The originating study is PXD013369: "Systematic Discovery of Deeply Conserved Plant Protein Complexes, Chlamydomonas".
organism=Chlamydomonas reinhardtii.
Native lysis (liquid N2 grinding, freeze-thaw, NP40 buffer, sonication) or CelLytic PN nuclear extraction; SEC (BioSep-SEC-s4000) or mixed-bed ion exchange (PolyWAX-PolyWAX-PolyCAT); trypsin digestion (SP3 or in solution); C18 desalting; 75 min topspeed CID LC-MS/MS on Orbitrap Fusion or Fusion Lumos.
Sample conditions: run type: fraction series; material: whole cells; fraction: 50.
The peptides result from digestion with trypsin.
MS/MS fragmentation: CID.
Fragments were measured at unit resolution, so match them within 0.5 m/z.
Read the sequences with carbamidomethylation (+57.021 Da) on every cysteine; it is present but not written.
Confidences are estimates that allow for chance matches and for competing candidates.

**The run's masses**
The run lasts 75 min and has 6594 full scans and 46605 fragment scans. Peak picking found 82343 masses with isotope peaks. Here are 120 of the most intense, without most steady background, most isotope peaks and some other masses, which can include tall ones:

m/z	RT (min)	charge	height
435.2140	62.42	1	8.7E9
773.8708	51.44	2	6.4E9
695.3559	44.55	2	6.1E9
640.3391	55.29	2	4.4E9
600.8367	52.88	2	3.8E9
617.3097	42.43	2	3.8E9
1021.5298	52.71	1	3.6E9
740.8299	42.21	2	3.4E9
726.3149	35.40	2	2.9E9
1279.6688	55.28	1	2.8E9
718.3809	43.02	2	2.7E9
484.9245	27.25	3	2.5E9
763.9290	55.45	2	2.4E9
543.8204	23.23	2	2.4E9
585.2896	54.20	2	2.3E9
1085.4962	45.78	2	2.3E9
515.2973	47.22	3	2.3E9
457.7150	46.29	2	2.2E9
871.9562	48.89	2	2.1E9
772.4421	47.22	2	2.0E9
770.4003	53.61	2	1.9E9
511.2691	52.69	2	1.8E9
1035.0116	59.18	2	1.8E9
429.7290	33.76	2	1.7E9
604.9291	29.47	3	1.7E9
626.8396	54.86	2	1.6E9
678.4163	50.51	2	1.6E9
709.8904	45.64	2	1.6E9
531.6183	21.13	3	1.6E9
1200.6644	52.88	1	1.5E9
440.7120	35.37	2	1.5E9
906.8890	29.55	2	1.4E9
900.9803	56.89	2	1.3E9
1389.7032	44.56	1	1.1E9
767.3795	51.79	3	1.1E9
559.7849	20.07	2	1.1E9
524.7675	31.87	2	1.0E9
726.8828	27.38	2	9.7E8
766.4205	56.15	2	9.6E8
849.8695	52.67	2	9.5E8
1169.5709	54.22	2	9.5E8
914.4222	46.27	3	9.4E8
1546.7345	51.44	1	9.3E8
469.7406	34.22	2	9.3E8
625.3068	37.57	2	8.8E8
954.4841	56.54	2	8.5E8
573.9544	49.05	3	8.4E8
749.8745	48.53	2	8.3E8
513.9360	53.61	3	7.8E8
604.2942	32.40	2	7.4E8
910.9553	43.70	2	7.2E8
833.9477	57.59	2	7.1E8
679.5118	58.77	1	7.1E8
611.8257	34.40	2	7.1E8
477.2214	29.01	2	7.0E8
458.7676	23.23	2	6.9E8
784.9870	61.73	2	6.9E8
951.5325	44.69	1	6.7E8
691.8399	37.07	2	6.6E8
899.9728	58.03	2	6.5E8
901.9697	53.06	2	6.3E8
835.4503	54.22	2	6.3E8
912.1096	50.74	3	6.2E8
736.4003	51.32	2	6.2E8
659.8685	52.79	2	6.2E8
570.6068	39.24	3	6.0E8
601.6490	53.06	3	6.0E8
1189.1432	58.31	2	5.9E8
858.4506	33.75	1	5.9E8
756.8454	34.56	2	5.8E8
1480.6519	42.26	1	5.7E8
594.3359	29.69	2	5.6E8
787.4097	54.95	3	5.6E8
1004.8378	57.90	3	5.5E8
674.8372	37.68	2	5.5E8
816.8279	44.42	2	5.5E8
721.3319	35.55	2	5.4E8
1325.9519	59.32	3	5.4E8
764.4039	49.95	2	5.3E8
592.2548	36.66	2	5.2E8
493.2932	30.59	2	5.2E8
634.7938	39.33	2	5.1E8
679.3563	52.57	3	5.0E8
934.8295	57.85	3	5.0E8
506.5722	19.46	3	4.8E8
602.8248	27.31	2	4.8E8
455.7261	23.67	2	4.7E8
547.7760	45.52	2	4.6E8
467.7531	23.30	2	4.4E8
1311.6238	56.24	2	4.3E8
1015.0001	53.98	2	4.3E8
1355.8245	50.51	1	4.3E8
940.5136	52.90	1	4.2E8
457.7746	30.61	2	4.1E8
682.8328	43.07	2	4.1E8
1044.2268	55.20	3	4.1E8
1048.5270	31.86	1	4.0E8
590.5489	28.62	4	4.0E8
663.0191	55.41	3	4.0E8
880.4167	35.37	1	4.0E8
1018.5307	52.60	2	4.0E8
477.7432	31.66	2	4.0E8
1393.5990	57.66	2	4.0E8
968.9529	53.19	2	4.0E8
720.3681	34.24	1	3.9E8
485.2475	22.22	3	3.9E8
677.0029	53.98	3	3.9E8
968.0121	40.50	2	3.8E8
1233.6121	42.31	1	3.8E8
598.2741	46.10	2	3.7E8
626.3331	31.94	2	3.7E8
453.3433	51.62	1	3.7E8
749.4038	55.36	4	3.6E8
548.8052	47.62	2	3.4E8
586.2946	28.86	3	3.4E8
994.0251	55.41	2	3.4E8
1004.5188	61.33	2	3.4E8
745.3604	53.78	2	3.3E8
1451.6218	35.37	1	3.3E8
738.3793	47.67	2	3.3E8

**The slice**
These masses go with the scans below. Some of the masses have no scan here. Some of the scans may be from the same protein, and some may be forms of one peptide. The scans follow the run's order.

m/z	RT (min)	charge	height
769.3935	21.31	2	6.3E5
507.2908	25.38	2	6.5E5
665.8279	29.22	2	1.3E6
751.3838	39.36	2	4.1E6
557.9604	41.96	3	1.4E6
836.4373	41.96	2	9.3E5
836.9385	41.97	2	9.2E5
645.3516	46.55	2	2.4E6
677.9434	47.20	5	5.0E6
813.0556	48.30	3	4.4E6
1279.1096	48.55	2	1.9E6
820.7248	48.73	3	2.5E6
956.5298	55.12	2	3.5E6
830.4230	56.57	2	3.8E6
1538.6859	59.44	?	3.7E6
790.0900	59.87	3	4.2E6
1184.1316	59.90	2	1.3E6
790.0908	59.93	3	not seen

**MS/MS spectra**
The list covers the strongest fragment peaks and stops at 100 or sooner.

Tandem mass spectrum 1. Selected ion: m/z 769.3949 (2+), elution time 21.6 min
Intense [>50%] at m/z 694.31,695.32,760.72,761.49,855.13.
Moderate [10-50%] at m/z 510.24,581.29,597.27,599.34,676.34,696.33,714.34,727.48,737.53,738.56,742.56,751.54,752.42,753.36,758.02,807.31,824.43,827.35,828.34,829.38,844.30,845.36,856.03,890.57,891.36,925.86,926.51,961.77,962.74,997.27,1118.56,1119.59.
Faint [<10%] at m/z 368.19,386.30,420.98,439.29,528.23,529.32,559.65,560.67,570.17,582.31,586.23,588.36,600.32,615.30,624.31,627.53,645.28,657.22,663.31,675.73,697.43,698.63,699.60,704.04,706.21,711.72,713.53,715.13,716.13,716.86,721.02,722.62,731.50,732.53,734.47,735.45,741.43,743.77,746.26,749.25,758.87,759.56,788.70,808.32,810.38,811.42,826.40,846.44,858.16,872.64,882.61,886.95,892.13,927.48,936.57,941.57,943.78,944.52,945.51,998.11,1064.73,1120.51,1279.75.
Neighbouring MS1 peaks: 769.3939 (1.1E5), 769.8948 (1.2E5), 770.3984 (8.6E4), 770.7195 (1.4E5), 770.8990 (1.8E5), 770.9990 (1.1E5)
Proposed peptide: not identified

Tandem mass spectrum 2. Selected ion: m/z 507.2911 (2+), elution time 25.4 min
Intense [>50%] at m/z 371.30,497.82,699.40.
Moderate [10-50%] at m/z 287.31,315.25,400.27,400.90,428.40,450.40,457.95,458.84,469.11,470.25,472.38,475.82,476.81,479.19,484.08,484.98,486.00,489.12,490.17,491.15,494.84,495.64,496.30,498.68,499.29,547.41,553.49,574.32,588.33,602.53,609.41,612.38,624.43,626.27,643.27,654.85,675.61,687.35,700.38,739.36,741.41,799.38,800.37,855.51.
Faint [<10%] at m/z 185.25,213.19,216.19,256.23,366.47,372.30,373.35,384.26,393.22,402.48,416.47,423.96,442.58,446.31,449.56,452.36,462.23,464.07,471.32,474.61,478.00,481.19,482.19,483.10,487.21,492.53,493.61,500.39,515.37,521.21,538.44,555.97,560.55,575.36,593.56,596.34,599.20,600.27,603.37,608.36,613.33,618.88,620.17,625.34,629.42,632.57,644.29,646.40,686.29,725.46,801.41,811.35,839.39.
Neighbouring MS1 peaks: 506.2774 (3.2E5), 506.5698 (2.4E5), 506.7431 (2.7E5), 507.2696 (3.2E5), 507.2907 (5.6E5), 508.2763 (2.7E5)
Proposed peptide: SAGVSLQPVR, 99%
Fragment ions: 216.19 [b_3], 256.23 [y_2-H2O], 315.25 [b_4], 371.30 [y_3], 372.30 [y_3 iso1], 384.26 [b_5-H2O], 428.40 [y_8 2+], 481.19 [y_4-H2O], 497.82 [prec-H2O 2+], 499.29 [y_4], 500.39 [y_4 iso1], 515.37 [b_6], 612.38 [y_5], 613.33 [y_5 iso1], 626.27 [b_7-NH3], 643.27 [b_7], 644.29 [b_7 iso1], 699.40 [y_6], 700.38 [y_6 iso1], 839.39 [b_9], 855.51 [y_8]

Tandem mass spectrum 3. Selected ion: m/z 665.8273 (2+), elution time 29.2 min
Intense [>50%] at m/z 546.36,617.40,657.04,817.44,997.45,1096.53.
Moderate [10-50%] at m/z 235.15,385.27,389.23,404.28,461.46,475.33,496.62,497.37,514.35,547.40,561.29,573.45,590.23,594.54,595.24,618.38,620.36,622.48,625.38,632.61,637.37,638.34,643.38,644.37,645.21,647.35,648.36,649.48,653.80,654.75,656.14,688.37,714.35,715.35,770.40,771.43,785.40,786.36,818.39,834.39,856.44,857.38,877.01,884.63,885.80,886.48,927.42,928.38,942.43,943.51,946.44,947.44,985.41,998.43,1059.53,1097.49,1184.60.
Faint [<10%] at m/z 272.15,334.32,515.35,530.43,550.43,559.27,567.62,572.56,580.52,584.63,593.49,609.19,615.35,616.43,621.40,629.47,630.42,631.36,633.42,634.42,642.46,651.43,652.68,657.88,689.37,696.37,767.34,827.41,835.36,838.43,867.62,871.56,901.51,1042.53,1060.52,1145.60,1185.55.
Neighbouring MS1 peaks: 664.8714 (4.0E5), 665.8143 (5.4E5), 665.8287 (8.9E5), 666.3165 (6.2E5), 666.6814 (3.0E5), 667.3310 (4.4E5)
Proposed peptide: AAELEEAAAADAAK, 99%
Fragment ions: 385.27 [b_4], 404.28 [y_4], 475.33 [y_5], 514.35 [b_5], 515.35 [b_5 iso1], 530.43 [y_11 2+], 546.36 [y_6], 547.40 [y_6 iso1], 615.35 [a_6], 617.40 [y_7], 618.38 [y_7 iso1], 625.38 [b_6-H2O], 630.42 [y_13 2+], 643.38 [b_6], 644.37 [b_6 iso1], 657.04 [prec-H2O 2+], 688.37 [y_8], 689.37 [y_8 iso1], 696.37 [b_7-H2O], 714.35 [b_7], 715.35 [b_7 iso1], 767.34 [b_8-H2O], 785.40 [b_8], 786.36 [b_8 iso1], 817.44 [y_9], 818.39 [y_9 iso1], 838.43 [b_9-H2O], 856.44 [b_9], 857.38 [b_9 iso1], 927.42 [b_10], 928.38 [b_10 iso1], 946.44 [y_10], 947.44 [y_10 iso1], 1042.53 [b_11], 1059.53 [y_11], 1060.52 [y_11 iso1], 1184.60 [b_13], 1185.55 [b_13 iso1]

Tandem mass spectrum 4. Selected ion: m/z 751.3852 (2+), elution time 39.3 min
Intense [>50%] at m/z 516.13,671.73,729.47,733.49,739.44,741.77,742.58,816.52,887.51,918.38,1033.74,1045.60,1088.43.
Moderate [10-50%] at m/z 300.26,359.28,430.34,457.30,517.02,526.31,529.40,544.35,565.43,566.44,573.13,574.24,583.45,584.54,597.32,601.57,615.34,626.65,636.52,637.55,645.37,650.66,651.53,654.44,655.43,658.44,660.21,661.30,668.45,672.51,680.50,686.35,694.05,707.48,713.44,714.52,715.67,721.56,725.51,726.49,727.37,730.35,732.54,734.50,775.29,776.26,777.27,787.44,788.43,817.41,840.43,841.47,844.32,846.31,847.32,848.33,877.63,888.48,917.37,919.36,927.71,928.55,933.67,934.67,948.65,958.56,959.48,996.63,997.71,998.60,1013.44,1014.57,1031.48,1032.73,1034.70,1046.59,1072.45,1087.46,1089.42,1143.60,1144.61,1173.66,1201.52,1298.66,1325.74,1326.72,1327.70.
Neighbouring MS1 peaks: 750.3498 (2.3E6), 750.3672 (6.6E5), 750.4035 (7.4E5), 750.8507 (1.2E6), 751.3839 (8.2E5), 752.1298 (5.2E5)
Proposed peptide: AAADGASAASAEVAALR, 99%
Fragment ions: 359.28 [y_3], 430.34 [y_4], 457.30 [b_6], 526.31 [b_7-H2O], 529.40 [y_5], 544.35 [b_7], 597.32 [b_8-H2O], 615.34 [b_8], 658.44 [y_6], 680.50 [y_15 2+], 686.35 [b_9], 729.47 [y_7], 730.35 [y_7 iso1], 816.52 [y_8], 817.41 [y_8 iso1], 844.32 [b_11], 887.51 [y_9], 888.48 [y_9 iso1], 958.56 [y_10], 959.48 [y_10 iso1], 1045.60 [y_11], 1046.59 [y_11 iso1], 1072.45 [b_13], 1143.60 [b_14], 1144.61 [b_14 iso1], 1173.66 [y_13]

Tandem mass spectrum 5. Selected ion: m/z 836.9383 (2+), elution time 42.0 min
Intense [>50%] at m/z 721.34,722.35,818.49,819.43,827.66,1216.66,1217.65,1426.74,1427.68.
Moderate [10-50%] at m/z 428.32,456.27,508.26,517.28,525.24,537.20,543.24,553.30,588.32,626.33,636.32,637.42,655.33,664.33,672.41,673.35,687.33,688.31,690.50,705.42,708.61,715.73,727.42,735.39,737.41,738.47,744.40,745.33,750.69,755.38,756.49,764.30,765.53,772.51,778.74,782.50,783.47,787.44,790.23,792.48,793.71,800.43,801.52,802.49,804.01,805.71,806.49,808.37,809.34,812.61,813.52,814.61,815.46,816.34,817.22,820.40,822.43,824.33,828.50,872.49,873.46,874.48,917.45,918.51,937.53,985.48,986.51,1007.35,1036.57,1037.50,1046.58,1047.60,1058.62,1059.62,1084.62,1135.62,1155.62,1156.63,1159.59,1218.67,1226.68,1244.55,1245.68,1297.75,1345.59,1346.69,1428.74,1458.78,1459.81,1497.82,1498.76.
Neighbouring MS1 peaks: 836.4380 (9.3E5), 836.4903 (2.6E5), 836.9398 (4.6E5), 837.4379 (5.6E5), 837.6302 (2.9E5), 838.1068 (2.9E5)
Proposed peptide: GRLEGLETEVAAAEAR with an M+1 precursor, 99%
Fragment ions: 428.32 [a_4 or y_4-H2O], 456.27 [b_4], 517.28 [y_5], 588.32 [y_6], 626.33 [b_6], 687.33 [y_7], 688.31 [y_7 iso1], 727.42 [a_7], 737.41 [b_7-H2O], 755.38 [b_7], 756.49 [b_7 iso1], 808.37 [y_15 2+], 827.66 [prec-H2O 2+], 917.45 [y_9], 918.51 [y_9 iso1], 985.48 [b_9], 986.51 [b_9 iso1], 1046.58 [y_10], 1047.60 [y_10 iso1], 1084.62 [b_10], 1155.62 [b_11], 1159.59 [y_11], 1216.66 [y_12], 1217.65 [y_12 iso1], 1226.68 [b_12], 1297.75 [b_13], 1345.59 [y_13], 1346.69 [y_13 iso1], 1426.74 [b_14], 1427.68 [b_14 iso1], 1458.78 [y_14], 1459.81 [y_14 iso1], 1497.82 [b_15], 1498.76 [b_15 iso1]

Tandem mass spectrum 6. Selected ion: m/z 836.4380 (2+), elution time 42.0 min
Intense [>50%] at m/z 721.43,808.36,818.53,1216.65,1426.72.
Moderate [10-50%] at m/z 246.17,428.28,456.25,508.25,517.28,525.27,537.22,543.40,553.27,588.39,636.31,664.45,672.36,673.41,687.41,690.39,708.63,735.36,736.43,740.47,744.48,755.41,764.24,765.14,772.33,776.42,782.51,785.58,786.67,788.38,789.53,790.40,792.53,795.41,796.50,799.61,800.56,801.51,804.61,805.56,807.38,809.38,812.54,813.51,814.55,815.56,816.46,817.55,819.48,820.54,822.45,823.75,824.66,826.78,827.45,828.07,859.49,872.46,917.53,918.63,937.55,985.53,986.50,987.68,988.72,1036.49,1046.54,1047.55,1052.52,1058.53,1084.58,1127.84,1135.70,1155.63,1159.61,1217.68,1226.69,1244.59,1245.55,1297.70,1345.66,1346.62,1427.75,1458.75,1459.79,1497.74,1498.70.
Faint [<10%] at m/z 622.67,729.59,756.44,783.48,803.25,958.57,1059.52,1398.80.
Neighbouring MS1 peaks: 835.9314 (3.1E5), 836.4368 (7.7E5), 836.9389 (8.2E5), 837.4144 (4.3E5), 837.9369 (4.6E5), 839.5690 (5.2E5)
Proposed peptide: GRLEGLETEVAAAEAR, 99%
Fragment ions: 246.17 [y_2], 428.28 [a_4 or y_4-H2O], 456.25 [b_4], 517.28 [y_5], 588.39 [y_6], 673.41 [y_13 2+], 687.41 [y_7], 755.41 [b_7], 756.44 [b_7 iso1], 808.36 [y_15 2+], 816.46 [y_8], 827.45 [prec-H2O 2+], 917.53 [y_9], 918.63 [y_9 iso1], 985.53 [b_9], 986.50 [b_9 iso1], 1046.54 [y_10], 1047.55 [y_10 iso1], 1084.58 [b_10], 1155.63 [b_11], 1159.61 [y_11], 1216.65 [y_12], 1217.68 [y_12 iso1], 1226.69 [b_12], 1297.70 [b_13], 1345.66 [y_13], 1346.62 [y_13 iso1], 1426.72 [b_14], 1427.75 [b_14 iso1], 1458.75 [y_14], 1459.79 [y_14 iso1], 1497.74 [b_15], 1498.70 [b_15 iso1]

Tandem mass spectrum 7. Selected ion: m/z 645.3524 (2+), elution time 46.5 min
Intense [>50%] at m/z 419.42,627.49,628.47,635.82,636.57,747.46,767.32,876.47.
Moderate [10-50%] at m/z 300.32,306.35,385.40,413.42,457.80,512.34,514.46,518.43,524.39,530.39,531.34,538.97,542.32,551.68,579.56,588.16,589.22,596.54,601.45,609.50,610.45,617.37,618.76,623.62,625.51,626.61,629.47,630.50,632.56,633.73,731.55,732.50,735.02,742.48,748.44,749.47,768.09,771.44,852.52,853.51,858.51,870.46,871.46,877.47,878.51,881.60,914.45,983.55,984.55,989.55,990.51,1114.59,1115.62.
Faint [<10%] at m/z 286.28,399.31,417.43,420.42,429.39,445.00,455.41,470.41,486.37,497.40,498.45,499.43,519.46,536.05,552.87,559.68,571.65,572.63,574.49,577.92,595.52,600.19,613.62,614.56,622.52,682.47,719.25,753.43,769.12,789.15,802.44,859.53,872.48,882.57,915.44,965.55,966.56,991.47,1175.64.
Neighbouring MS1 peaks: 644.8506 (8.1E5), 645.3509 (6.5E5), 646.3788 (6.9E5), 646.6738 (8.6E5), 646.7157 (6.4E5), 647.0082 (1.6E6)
Proposed peptide: LGELETQVLMR with an M+1 precursor, 99%
Fragment ions: 300.32 [b_3], 306.35 [y_2], 413.42 [b_4], 419.42 [y_3], 420.42 [y_3 iso1], 486.37 [y_8-H2O 2+], 518.43 [y_4], 519.46 [y_4 iso1], 542.32 [b_5], 635.82 [prec-H2O 2+], 747.46 [y_6], 748.44 [y_6 iso1], 753.43 [b_7-H2O], 771.44 [b_7], 852.52 [b_8-H2O], 853.51 [b_8-NH3], 858.51 [y_7-H2O], 870.46 [b_8], 871.46 [b_8 iso1], 876.47 [y_7], 877.47 [y_7 iso1], 965.55 [b_9-H2O], 983.55 [b_9], 984.55 [b_9 iso1], 989.55 [y_8], 990.51 [y_8 iso1], 1114.59 [b_10], 1175.64 [y_10]

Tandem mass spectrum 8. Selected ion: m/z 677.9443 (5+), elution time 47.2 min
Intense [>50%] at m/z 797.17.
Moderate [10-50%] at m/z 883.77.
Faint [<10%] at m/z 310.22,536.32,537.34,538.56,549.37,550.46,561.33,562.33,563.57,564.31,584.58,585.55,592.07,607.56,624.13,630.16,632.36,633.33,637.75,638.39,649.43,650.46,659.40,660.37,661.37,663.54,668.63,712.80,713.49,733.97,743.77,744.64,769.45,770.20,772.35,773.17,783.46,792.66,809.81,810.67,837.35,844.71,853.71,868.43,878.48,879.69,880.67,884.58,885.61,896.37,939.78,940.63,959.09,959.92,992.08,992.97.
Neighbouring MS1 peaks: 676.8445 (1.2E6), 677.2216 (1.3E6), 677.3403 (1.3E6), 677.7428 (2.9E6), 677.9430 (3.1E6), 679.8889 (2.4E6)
Proposed peptide: AEAAEASAAKAGAALAAAEAAQASALAAAQAAGSGASER with an M+2 precursor, 75%
Fragment ions: 663.54 [y_7], 713.49 [b_17 2+], 772.35 [b_9], 773.17 [b_9 iso1]

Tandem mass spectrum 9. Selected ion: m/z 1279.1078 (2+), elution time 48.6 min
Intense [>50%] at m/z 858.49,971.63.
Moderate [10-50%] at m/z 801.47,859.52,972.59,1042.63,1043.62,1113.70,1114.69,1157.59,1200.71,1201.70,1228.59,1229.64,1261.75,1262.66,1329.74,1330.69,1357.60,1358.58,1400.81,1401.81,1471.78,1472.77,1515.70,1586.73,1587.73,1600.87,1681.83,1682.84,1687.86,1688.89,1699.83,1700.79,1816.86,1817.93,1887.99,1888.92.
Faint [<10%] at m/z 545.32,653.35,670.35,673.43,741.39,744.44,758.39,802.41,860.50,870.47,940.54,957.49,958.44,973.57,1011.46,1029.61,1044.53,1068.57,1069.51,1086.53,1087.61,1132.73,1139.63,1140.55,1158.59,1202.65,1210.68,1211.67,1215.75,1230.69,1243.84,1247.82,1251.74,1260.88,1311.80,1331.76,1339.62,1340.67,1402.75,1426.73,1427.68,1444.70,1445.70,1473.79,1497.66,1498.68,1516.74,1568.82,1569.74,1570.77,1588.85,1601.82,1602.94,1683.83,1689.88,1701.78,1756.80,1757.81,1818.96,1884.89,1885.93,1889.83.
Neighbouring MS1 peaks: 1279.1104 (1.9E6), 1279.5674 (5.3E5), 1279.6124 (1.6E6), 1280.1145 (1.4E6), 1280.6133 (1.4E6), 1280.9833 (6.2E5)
Proposed peptide: AQEAAAQAESEAAESAALGGAQLDAAR, 99%
Fragment ions: 545.32 [y_5], 653.35 [b_7-NH3], 670.35 [b_7], 673.43 [y_6], 741.39 [b_8], 744.44 [y_7], 801.47 [y_8], 802.41 [y_8 iso1], 858.49 [y_9], 859.52 [y_9 iso1], 870.47 [b_9], 940.54 [b_10-NH3], 957.49 [b_10], 971.63 [y_10], 972.59 [y_10 iso1], 1042.63 [y_11], 1043.62 [y_11 iso1], 1068.57 [b_11-H2O], 1086.53 [b_11], 1087.61 [b_11 iso1], 1113.70 [y_12], 1114.69 [y_12 iso1], 1139.63 [b_12-H2O], 1140.55 [b_12-NH3], 1157.59 [b_12], 1158.59 [b_12 iso1], 1200.71 [y_13], 1201.70 [y_13 iso1], 1210.68 [b_13-H2O], 1228.59 [b_13], 1229.64 [b_13 iso1], 1243.84 [y_26 2+], 1311.80 [y_14-H2O], 1329.74 [y_14], 1330.69 [y_14 iso1], 1339.62 [b_14-H2O], 1357.60 [b_14], 1358.58 [b_14 iso1], 1400.81 [y_15], 1401.81 [y_15 iso1], 1426.73 [b_15-H2O], 1444.70 [b_15], 1445.70 [b_15 iso1], 1471.78 [y_16], 1472.77 [y_16 iso1], 1497.66 [b_16-H2O], 1515.70 [b_16], 1516.74 [b_16 iso1], 1568.82 [b_17-H2O], 1586.73 [b_17], 1587.73 [b_17 iso1], 1600.87 [y_17], 1601.82 [y_17 iso1], 1681.83 [b_18-H2O], 1687.86 [y_18], 1688.89 [y_18 iso1], 1699.83 [b_18], 1700.79 [b_18 iso1], 1756.80 [b_19], 1757.81 [b_19 iso1], 1816.86 [y_19], 1817.93 [y_19 iso1], 1884.89 [b_21], 1885.93 [b_21 iso1], 1887.99 [y_20], 1888.92 [y_20 iso1]

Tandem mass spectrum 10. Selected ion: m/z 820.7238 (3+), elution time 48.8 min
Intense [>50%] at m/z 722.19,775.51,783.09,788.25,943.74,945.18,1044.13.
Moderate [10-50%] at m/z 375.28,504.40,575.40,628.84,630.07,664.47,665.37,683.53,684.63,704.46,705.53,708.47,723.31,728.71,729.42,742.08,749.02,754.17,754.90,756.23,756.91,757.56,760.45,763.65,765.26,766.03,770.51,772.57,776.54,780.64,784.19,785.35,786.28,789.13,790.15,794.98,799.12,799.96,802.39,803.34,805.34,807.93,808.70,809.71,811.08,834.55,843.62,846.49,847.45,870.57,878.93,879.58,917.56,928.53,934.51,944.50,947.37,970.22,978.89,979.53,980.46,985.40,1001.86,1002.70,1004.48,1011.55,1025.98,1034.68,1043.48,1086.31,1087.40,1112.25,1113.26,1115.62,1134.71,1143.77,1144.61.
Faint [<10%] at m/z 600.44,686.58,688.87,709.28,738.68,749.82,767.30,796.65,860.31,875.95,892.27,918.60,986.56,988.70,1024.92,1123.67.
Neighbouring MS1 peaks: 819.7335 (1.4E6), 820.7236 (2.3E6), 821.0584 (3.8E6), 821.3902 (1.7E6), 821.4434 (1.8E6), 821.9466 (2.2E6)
Proposed peptide: RAEAAAAESAAAEGAESAAAEAESLR, 99%
Fragment ions: 375.28 [y_3], 504.40 [y_4], 575.40 [y_5], 600.44 [b_13 2+], 628.84 [b_14 2+], 664.47 [b_15 2+], 704.46 [y_6], 705.53 [y_6 iso1], 770.51 [b_8], 772.57 [b_17 2+], 775.51 [y_7], 776.54 [y_7 iso1], 802.39 [y_17 2+], 807.93 [b_18 2+], 843.62 [b_19 2+], 846.49 [y_8], 847.45 [y_8 iso1], 878.93 [b_20 2+], 917.56 [y_9], 918.60 [y_9 iso1], 928.53 [b_10], 943.74 [b_21 2+], 978.89 [b_22 2+], 1004.48 [y_10], 1043.48 [b_23 2+], 1087.40 [b_24 2+], 1143.77 [b_25 2+]

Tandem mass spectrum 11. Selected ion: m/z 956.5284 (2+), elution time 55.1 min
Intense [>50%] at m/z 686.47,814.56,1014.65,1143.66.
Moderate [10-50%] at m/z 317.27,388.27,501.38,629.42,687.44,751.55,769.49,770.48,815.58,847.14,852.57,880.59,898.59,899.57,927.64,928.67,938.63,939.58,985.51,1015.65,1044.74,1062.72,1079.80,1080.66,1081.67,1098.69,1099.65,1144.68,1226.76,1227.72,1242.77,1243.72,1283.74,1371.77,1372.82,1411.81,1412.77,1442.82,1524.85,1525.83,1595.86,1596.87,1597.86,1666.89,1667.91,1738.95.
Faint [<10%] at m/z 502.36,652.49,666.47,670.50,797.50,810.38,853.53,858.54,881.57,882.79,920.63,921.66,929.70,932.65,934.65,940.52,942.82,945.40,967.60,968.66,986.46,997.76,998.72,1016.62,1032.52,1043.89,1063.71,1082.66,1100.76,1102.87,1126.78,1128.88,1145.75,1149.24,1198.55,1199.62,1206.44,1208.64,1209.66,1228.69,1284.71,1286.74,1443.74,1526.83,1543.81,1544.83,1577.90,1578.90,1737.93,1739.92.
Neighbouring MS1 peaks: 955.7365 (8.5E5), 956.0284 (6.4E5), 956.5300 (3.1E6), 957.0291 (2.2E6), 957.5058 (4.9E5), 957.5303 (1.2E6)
Proposed peptide: LAALTAEVESLQGQLAAAR, 99%
Fragment ions: 317.27 [y_3], 388.27 [y_4], 501.38 [y_5], 502.36 [y_5 iso1], 629.42 [y_6], 652.49 [b_7-H2O], 670.50 [b_7], 686.47 [y_7], 687.44 [y_7 iso1], 751.55 [b_8-H2O], 769.49 [b_8], 770.48 [b_8 iso1], 797.50 [y_8-NH3], 814.56 [y_8], 815.58 [y_8 iso1], 880.59 [b_9-H2O], 881.57 [b_9-H2O iso1], 898.59 [b_9], 899.57 [b_9 iso1], 927.64 [y_9], 928.67 [y_9 iso1], 967.60 [b_10-H2O], 968.66 [b_10-H2O iso1], 985.51 [b_10], 986.46 [b_10 iso1], 1014.65 [y_10], 1015.65 [y_10 iso1], 1080.66 [b_11-H2O], 1081.67 [b_11-H2O iso1], 1098.69 [b_11], 1099.65 [b_11 iso1], 1143.66 [y_11], 1144.68 [y_11 iso1], 1208.64 [b_12-H2O], 1209.66 [b_12-NH3], 1226.76 [b_12], 1227.72 [b_12 iso1], 1242.77 [y_12], 1243.72 [y_12 iso1], 1283.74 [b_13], 1284.71 [b_13 iso1], 1371.77 [y_13], 1372.82 [y_13 iso1], 1411.81 [b_14], 1412.77 [b_14 iso1], 1442.82 [y_14], 1443.74 [y_14 iso1], 1524.85 [b_15], 1543.81 [y_15], 1544.83 [y_15 iso1], 1577.90 [b_16-H2O], 1578.90 [b_16-NH3], 1595.86 [b_16], 1666.89 [b_17], 1737.93 [b_18], 1738.95 [b_18 iso1]

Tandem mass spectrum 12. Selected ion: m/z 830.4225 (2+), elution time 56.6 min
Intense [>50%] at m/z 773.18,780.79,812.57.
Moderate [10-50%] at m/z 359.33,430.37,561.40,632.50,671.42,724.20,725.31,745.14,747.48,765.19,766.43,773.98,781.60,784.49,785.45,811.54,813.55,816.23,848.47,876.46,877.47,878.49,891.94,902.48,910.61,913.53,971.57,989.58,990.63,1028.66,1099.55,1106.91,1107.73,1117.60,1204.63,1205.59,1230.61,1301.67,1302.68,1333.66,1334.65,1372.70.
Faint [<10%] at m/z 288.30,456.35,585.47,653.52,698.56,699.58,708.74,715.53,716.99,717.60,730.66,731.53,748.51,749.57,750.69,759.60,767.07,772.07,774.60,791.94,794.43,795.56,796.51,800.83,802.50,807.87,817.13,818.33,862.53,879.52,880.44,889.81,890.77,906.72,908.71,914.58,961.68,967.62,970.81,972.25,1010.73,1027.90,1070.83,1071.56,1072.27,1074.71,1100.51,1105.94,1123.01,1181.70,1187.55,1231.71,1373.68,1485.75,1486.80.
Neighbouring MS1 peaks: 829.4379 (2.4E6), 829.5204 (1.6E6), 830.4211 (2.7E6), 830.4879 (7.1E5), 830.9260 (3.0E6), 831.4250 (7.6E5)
Proposed peptide: AAALESQLEDAMAALR, 99%
Fragment ions: 288.30 [y_2], 359.33 [y_3], 430.37 [y_4], 456.35 [b_5], 561.40 [y_5], 632.50 [y_6], 653.52 [b_7-H2O], 671.42 [b_7], 724.20 [y_13 2+], 747.48 [y_7], 748.51 [y_7 iso1], 759.60 [y_14 2+], 784.49 [b_8], 785.45 [b_8 iso1], 876.46 [y_8], 877.47 [y_8 iso1], 913.53 [b_9], 914.58 [b_9 iso1], 971.57 [y_9-H2O], 989.58 [y_9], 990.63 [y_9 iso1], 1028.66 [b_10], 1071.56 [a_11], 1099.55 [b_11], 1117.60 [y_10], 1187.55 [y_11-NH3], 1204.63 [y_11], 1205.59 [y_11 iso1], 1230.61 [b_12], 1231.71 [b_12 iso1], 1301.67 [b_13], 1302.68 [b_13 iso1], 1333.66 [y_12], 1334.65 [y_12 iso1], 1372.70 [b_14], 1373.68 [b_14 iso1], 1485.75 [b_15], 1486.80 [b_15 iso1]

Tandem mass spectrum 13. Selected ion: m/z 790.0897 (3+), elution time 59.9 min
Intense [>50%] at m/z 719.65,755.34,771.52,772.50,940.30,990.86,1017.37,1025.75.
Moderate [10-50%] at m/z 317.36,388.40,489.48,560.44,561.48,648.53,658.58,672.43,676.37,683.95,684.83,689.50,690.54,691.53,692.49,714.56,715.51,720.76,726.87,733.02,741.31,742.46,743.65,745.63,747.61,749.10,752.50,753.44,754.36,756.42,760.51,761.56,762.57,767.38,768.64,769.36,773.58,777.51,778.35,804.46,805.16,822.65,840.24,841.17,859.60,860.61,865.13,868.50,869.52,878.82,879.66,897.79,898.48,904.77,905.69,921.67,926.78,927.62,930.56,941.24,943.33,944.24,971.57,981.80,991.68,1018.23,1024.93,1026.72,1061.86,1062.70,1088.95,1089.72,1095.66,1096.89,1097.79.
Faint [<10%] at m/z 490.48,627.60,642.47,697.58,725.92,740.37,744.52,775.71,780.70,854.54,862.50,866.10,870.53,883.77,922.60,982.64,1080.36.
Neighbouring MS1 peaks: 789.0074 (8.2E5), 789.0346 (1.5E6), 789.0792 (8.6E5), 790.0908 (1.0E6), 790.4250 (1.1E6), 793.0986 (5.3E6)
Proposed peptide: LELAAEQLGGLAEAAAVAEATAAAR with an M+1 precursor, 99%
Fragment ions: 317.36 [y_3], 388.40 [y_4], 489.48 [y_5], 490.48 [y_5 iso1], 560.44 [y_6], 627.60 [b_6], 648.53 [b_13 2+], 683.95 [b_14 2+], 689.50 [y_7], 690.54 [y_7 iso1], 719.65 [b_15 2+], 755.34 [b_16 2+ or b_7], 760.51 [y_8], 840.24 [b_18 2+], 859.60 [y_9], 860.61 [y_9 iso1], 868.50 [b_8], 869.52 [b_8 iso1], 904.77 [b_19 2+], 930.56 [y_10], 940.30 [b_20 2+], 990.86 [b_21 2+], 1017.37 [b_22-H2O 2+], 1061.86 [b_23 2+], 1095.66 [b_11]

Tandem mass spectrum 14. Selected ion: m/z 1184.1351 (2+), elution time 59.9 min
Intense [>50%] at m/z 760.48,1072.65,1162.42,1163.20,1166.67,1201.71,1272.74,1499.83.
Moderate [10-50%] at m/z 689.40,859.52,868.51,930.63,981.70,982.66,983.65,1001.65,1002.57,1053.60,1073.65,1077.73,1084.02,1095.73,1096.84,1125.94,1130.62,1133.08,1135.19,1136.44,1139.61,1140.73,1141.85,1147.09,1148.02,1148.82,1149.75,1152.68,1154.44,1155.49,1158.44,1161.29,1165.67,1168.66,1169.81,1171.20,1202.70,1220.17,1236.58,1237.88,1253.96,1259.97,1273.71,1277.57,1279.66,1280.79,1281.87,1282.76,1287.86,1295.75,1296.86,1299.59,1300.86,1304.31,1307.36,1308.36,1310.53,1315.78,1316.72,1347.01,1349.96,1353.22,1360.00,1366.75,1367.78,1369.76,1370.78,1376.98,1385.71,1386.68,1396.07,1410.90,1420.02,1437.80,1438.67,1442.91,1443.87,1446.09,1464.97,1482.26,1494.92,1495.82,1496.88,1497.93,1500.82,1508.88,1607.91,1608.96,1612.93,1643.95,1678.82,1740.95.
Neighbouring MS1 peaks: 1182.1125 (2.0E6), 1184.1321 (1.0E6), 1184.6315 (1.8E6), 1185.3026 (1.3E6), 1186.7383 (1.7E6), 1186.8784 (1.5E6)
Proposed peptide: LELAAEQLGGLAEAAAVAEATAAAR, 99%
Fragment ions: 689.40 [y_7], 760.48 [y_8], 859.52 [y_9], 868.51 [b_8], 930.63 [y_10], 982.66 [b_10], 983.65 [b_10 iso1], 1001.65 [y_11], 1002.57 [y_11 iso1], 1072.65 [y_12], 1073.65 [y_12 iso1], 1077.73 [b_11-H2O], 1095.73 [b_11], 1096.84 [b_11 iso1], 1166.67 [b_12], 1201.71 [y_13], 1202.70 [y_13 iso1], 1272.74 [y_14], 1273.71 [y_14 iso1], 1295.75 [b_13], 1296.86 [b_13 iso1], 1366.75 [b_14], 1367.78 [b_14 iso1], 1385.71 [y_15], 1386.68 [y_15 iso1], 1437.80 [b_15], 1438.67 [b_15 iso1], 1442.91 [y_16], 1443.87 [y_16 iso1], 1499.83 [y_17], 1500.82 [y_17 iso1], 1508.88 [b_16], 1607.91 [b_17], 1608.96 [b_17 iso1], 1612.93 [y_18], 1740.95 [y_19]

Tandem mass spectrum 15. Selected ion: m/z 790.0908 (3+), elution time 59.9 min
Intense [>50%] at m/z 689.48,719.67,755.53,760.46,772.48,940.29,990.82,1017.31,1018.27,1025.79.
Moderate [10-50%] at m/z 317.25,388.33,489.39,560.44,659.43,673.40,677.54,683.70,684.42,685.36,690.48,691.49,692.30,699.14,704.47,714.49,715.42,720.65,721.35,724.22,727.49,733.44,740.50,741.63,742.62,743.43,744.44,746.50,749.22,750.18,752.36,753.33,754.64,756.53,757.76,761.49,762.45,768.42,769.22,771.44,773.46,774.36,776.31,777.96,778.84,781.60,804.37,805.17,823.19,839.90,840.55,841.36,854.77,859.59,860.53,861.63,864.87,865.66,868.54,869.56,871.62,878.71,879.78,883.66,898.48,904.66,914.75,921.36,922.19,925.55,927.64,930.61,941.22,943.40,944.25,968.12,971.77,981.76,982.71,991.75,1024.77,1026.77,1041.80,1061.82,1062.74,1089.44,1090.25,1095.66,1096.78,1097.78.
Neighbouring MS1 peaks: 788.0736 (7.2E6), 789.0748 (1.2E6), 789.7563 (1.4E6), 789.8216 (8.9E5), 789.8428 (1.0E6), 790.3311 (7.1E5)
Proposed peptide: LELAAEQLGGLAEAAAVAEATAAAR with an M+1 precursor, 99%
Fragment ions: 317.25 [y_3], 388.33 [y_4], 489.39 [y_5], 560.44 [y_6], 689.48 [y_7], 690.48 [y_7 iso1], 719.67 [b_15 2+], 755.53 [b_7], 756.53 [b_7 iso1], 760.46 [y_8], 761.49 [y_8 iso1], 859.59 [y_9], 860.53 [y_9 iso1], 868.54 [b_8], 869.56 [b_8 iso1], 904.66 [b_19 2+], 925.55 [b_9], 930.61 [y_10], 940.29 [b_20 2+], 990.82 [b_21 2+], 1017.31 [b_22-H2O 2+], 1061.82 [b_23 2+], 1095.66 [b_11]

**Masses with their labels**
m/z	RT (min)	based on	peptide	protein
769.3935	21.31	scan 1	not assigned	-
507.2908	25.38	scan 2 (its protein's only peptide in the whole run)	SAGVSLQPVR	C2H2-type domain-containing protein (A0A2K3D8R3) (rests on one peptide)
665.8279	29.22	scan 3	AAELEEAAAADAAK	Uncharacterized protein (A0A2K3DKA0)
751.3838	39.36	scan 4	AAADGASAASAEVAALR	Uncharacterized protein (A0A2K3DKA0)
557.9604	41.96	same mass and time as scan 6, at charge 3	GRLEGLETEVAAAEAR	Uncharacterized protein (A0A2K3DKA0)
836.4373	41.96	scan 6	GRLEGLETEVAAAEAR	Uncharacterized protein (A0A2K3DKA0)
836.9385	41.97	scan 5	GRLEGLETEVAAAEAR with an M+1 precursor	Uncharacterized protein (A0A2K3DKA0)
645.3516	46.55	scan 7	LGELETQVLMR with an M+1 precursor	Uncharacterized protein (A0A2K3DKA0)
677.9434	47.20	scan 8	AEAAEASAAKAGAALAAAEAAQASALAAAQAAGSGASER with an M+2 precursor (uncertain)	Uncharacterized protein (A0A2K3DKA0), if the peptide is right
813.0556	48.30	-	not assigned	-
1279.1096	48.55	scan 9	AQEAAAQAESEAAESAALGGAQLDAAR	Uncharacterized protein (A0A2K3DKA0)
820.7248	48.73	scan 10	RAEAAAAESAAAEGAESAAAEAESLR	Uncharacterized protein (A0A2K3DKA0)
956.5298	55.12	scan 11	LAALTAEVESLQGQLAAAR	Uncharacterized protein (A0A2K3DKA0)
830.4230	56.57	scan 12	AAALESQLEDAMAALR	Uncharacterized protein (A0A2K3DKA0)
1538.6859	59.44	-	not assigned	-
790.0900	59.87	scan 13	LELAAEQLGGLAEAAAVAEATAAAR with an M+1 precursor	Uncharacterized protein (A0A2K3DKA0)
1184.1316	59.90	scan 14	LELAAEQLGGLAEAAAVAEATAAAR	Uncharacterized protein (A0A2K3DKA0)
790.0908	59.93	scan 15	LELAAEQLGGLAEAAAVAEATAAAR with an M+1 precursor	Uncharacterized protein (A0A2K3DKA0)

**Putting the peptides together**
- Scans 3, 4, 5, 6, 7, 9, 10, 11, 12, 13, 14 and 15: 9 peptides of Uncharacterized protein (CHLRE_07g336750v5, A0A2K3DKA0). These scans cover residues 2880-2895, 2907-2922, 2941-2966, 2969-2979, 3007-3033, 3099-3123, 3197-3232 and 3235-3248 of its 3869 residues. Scan 8 may belong here too.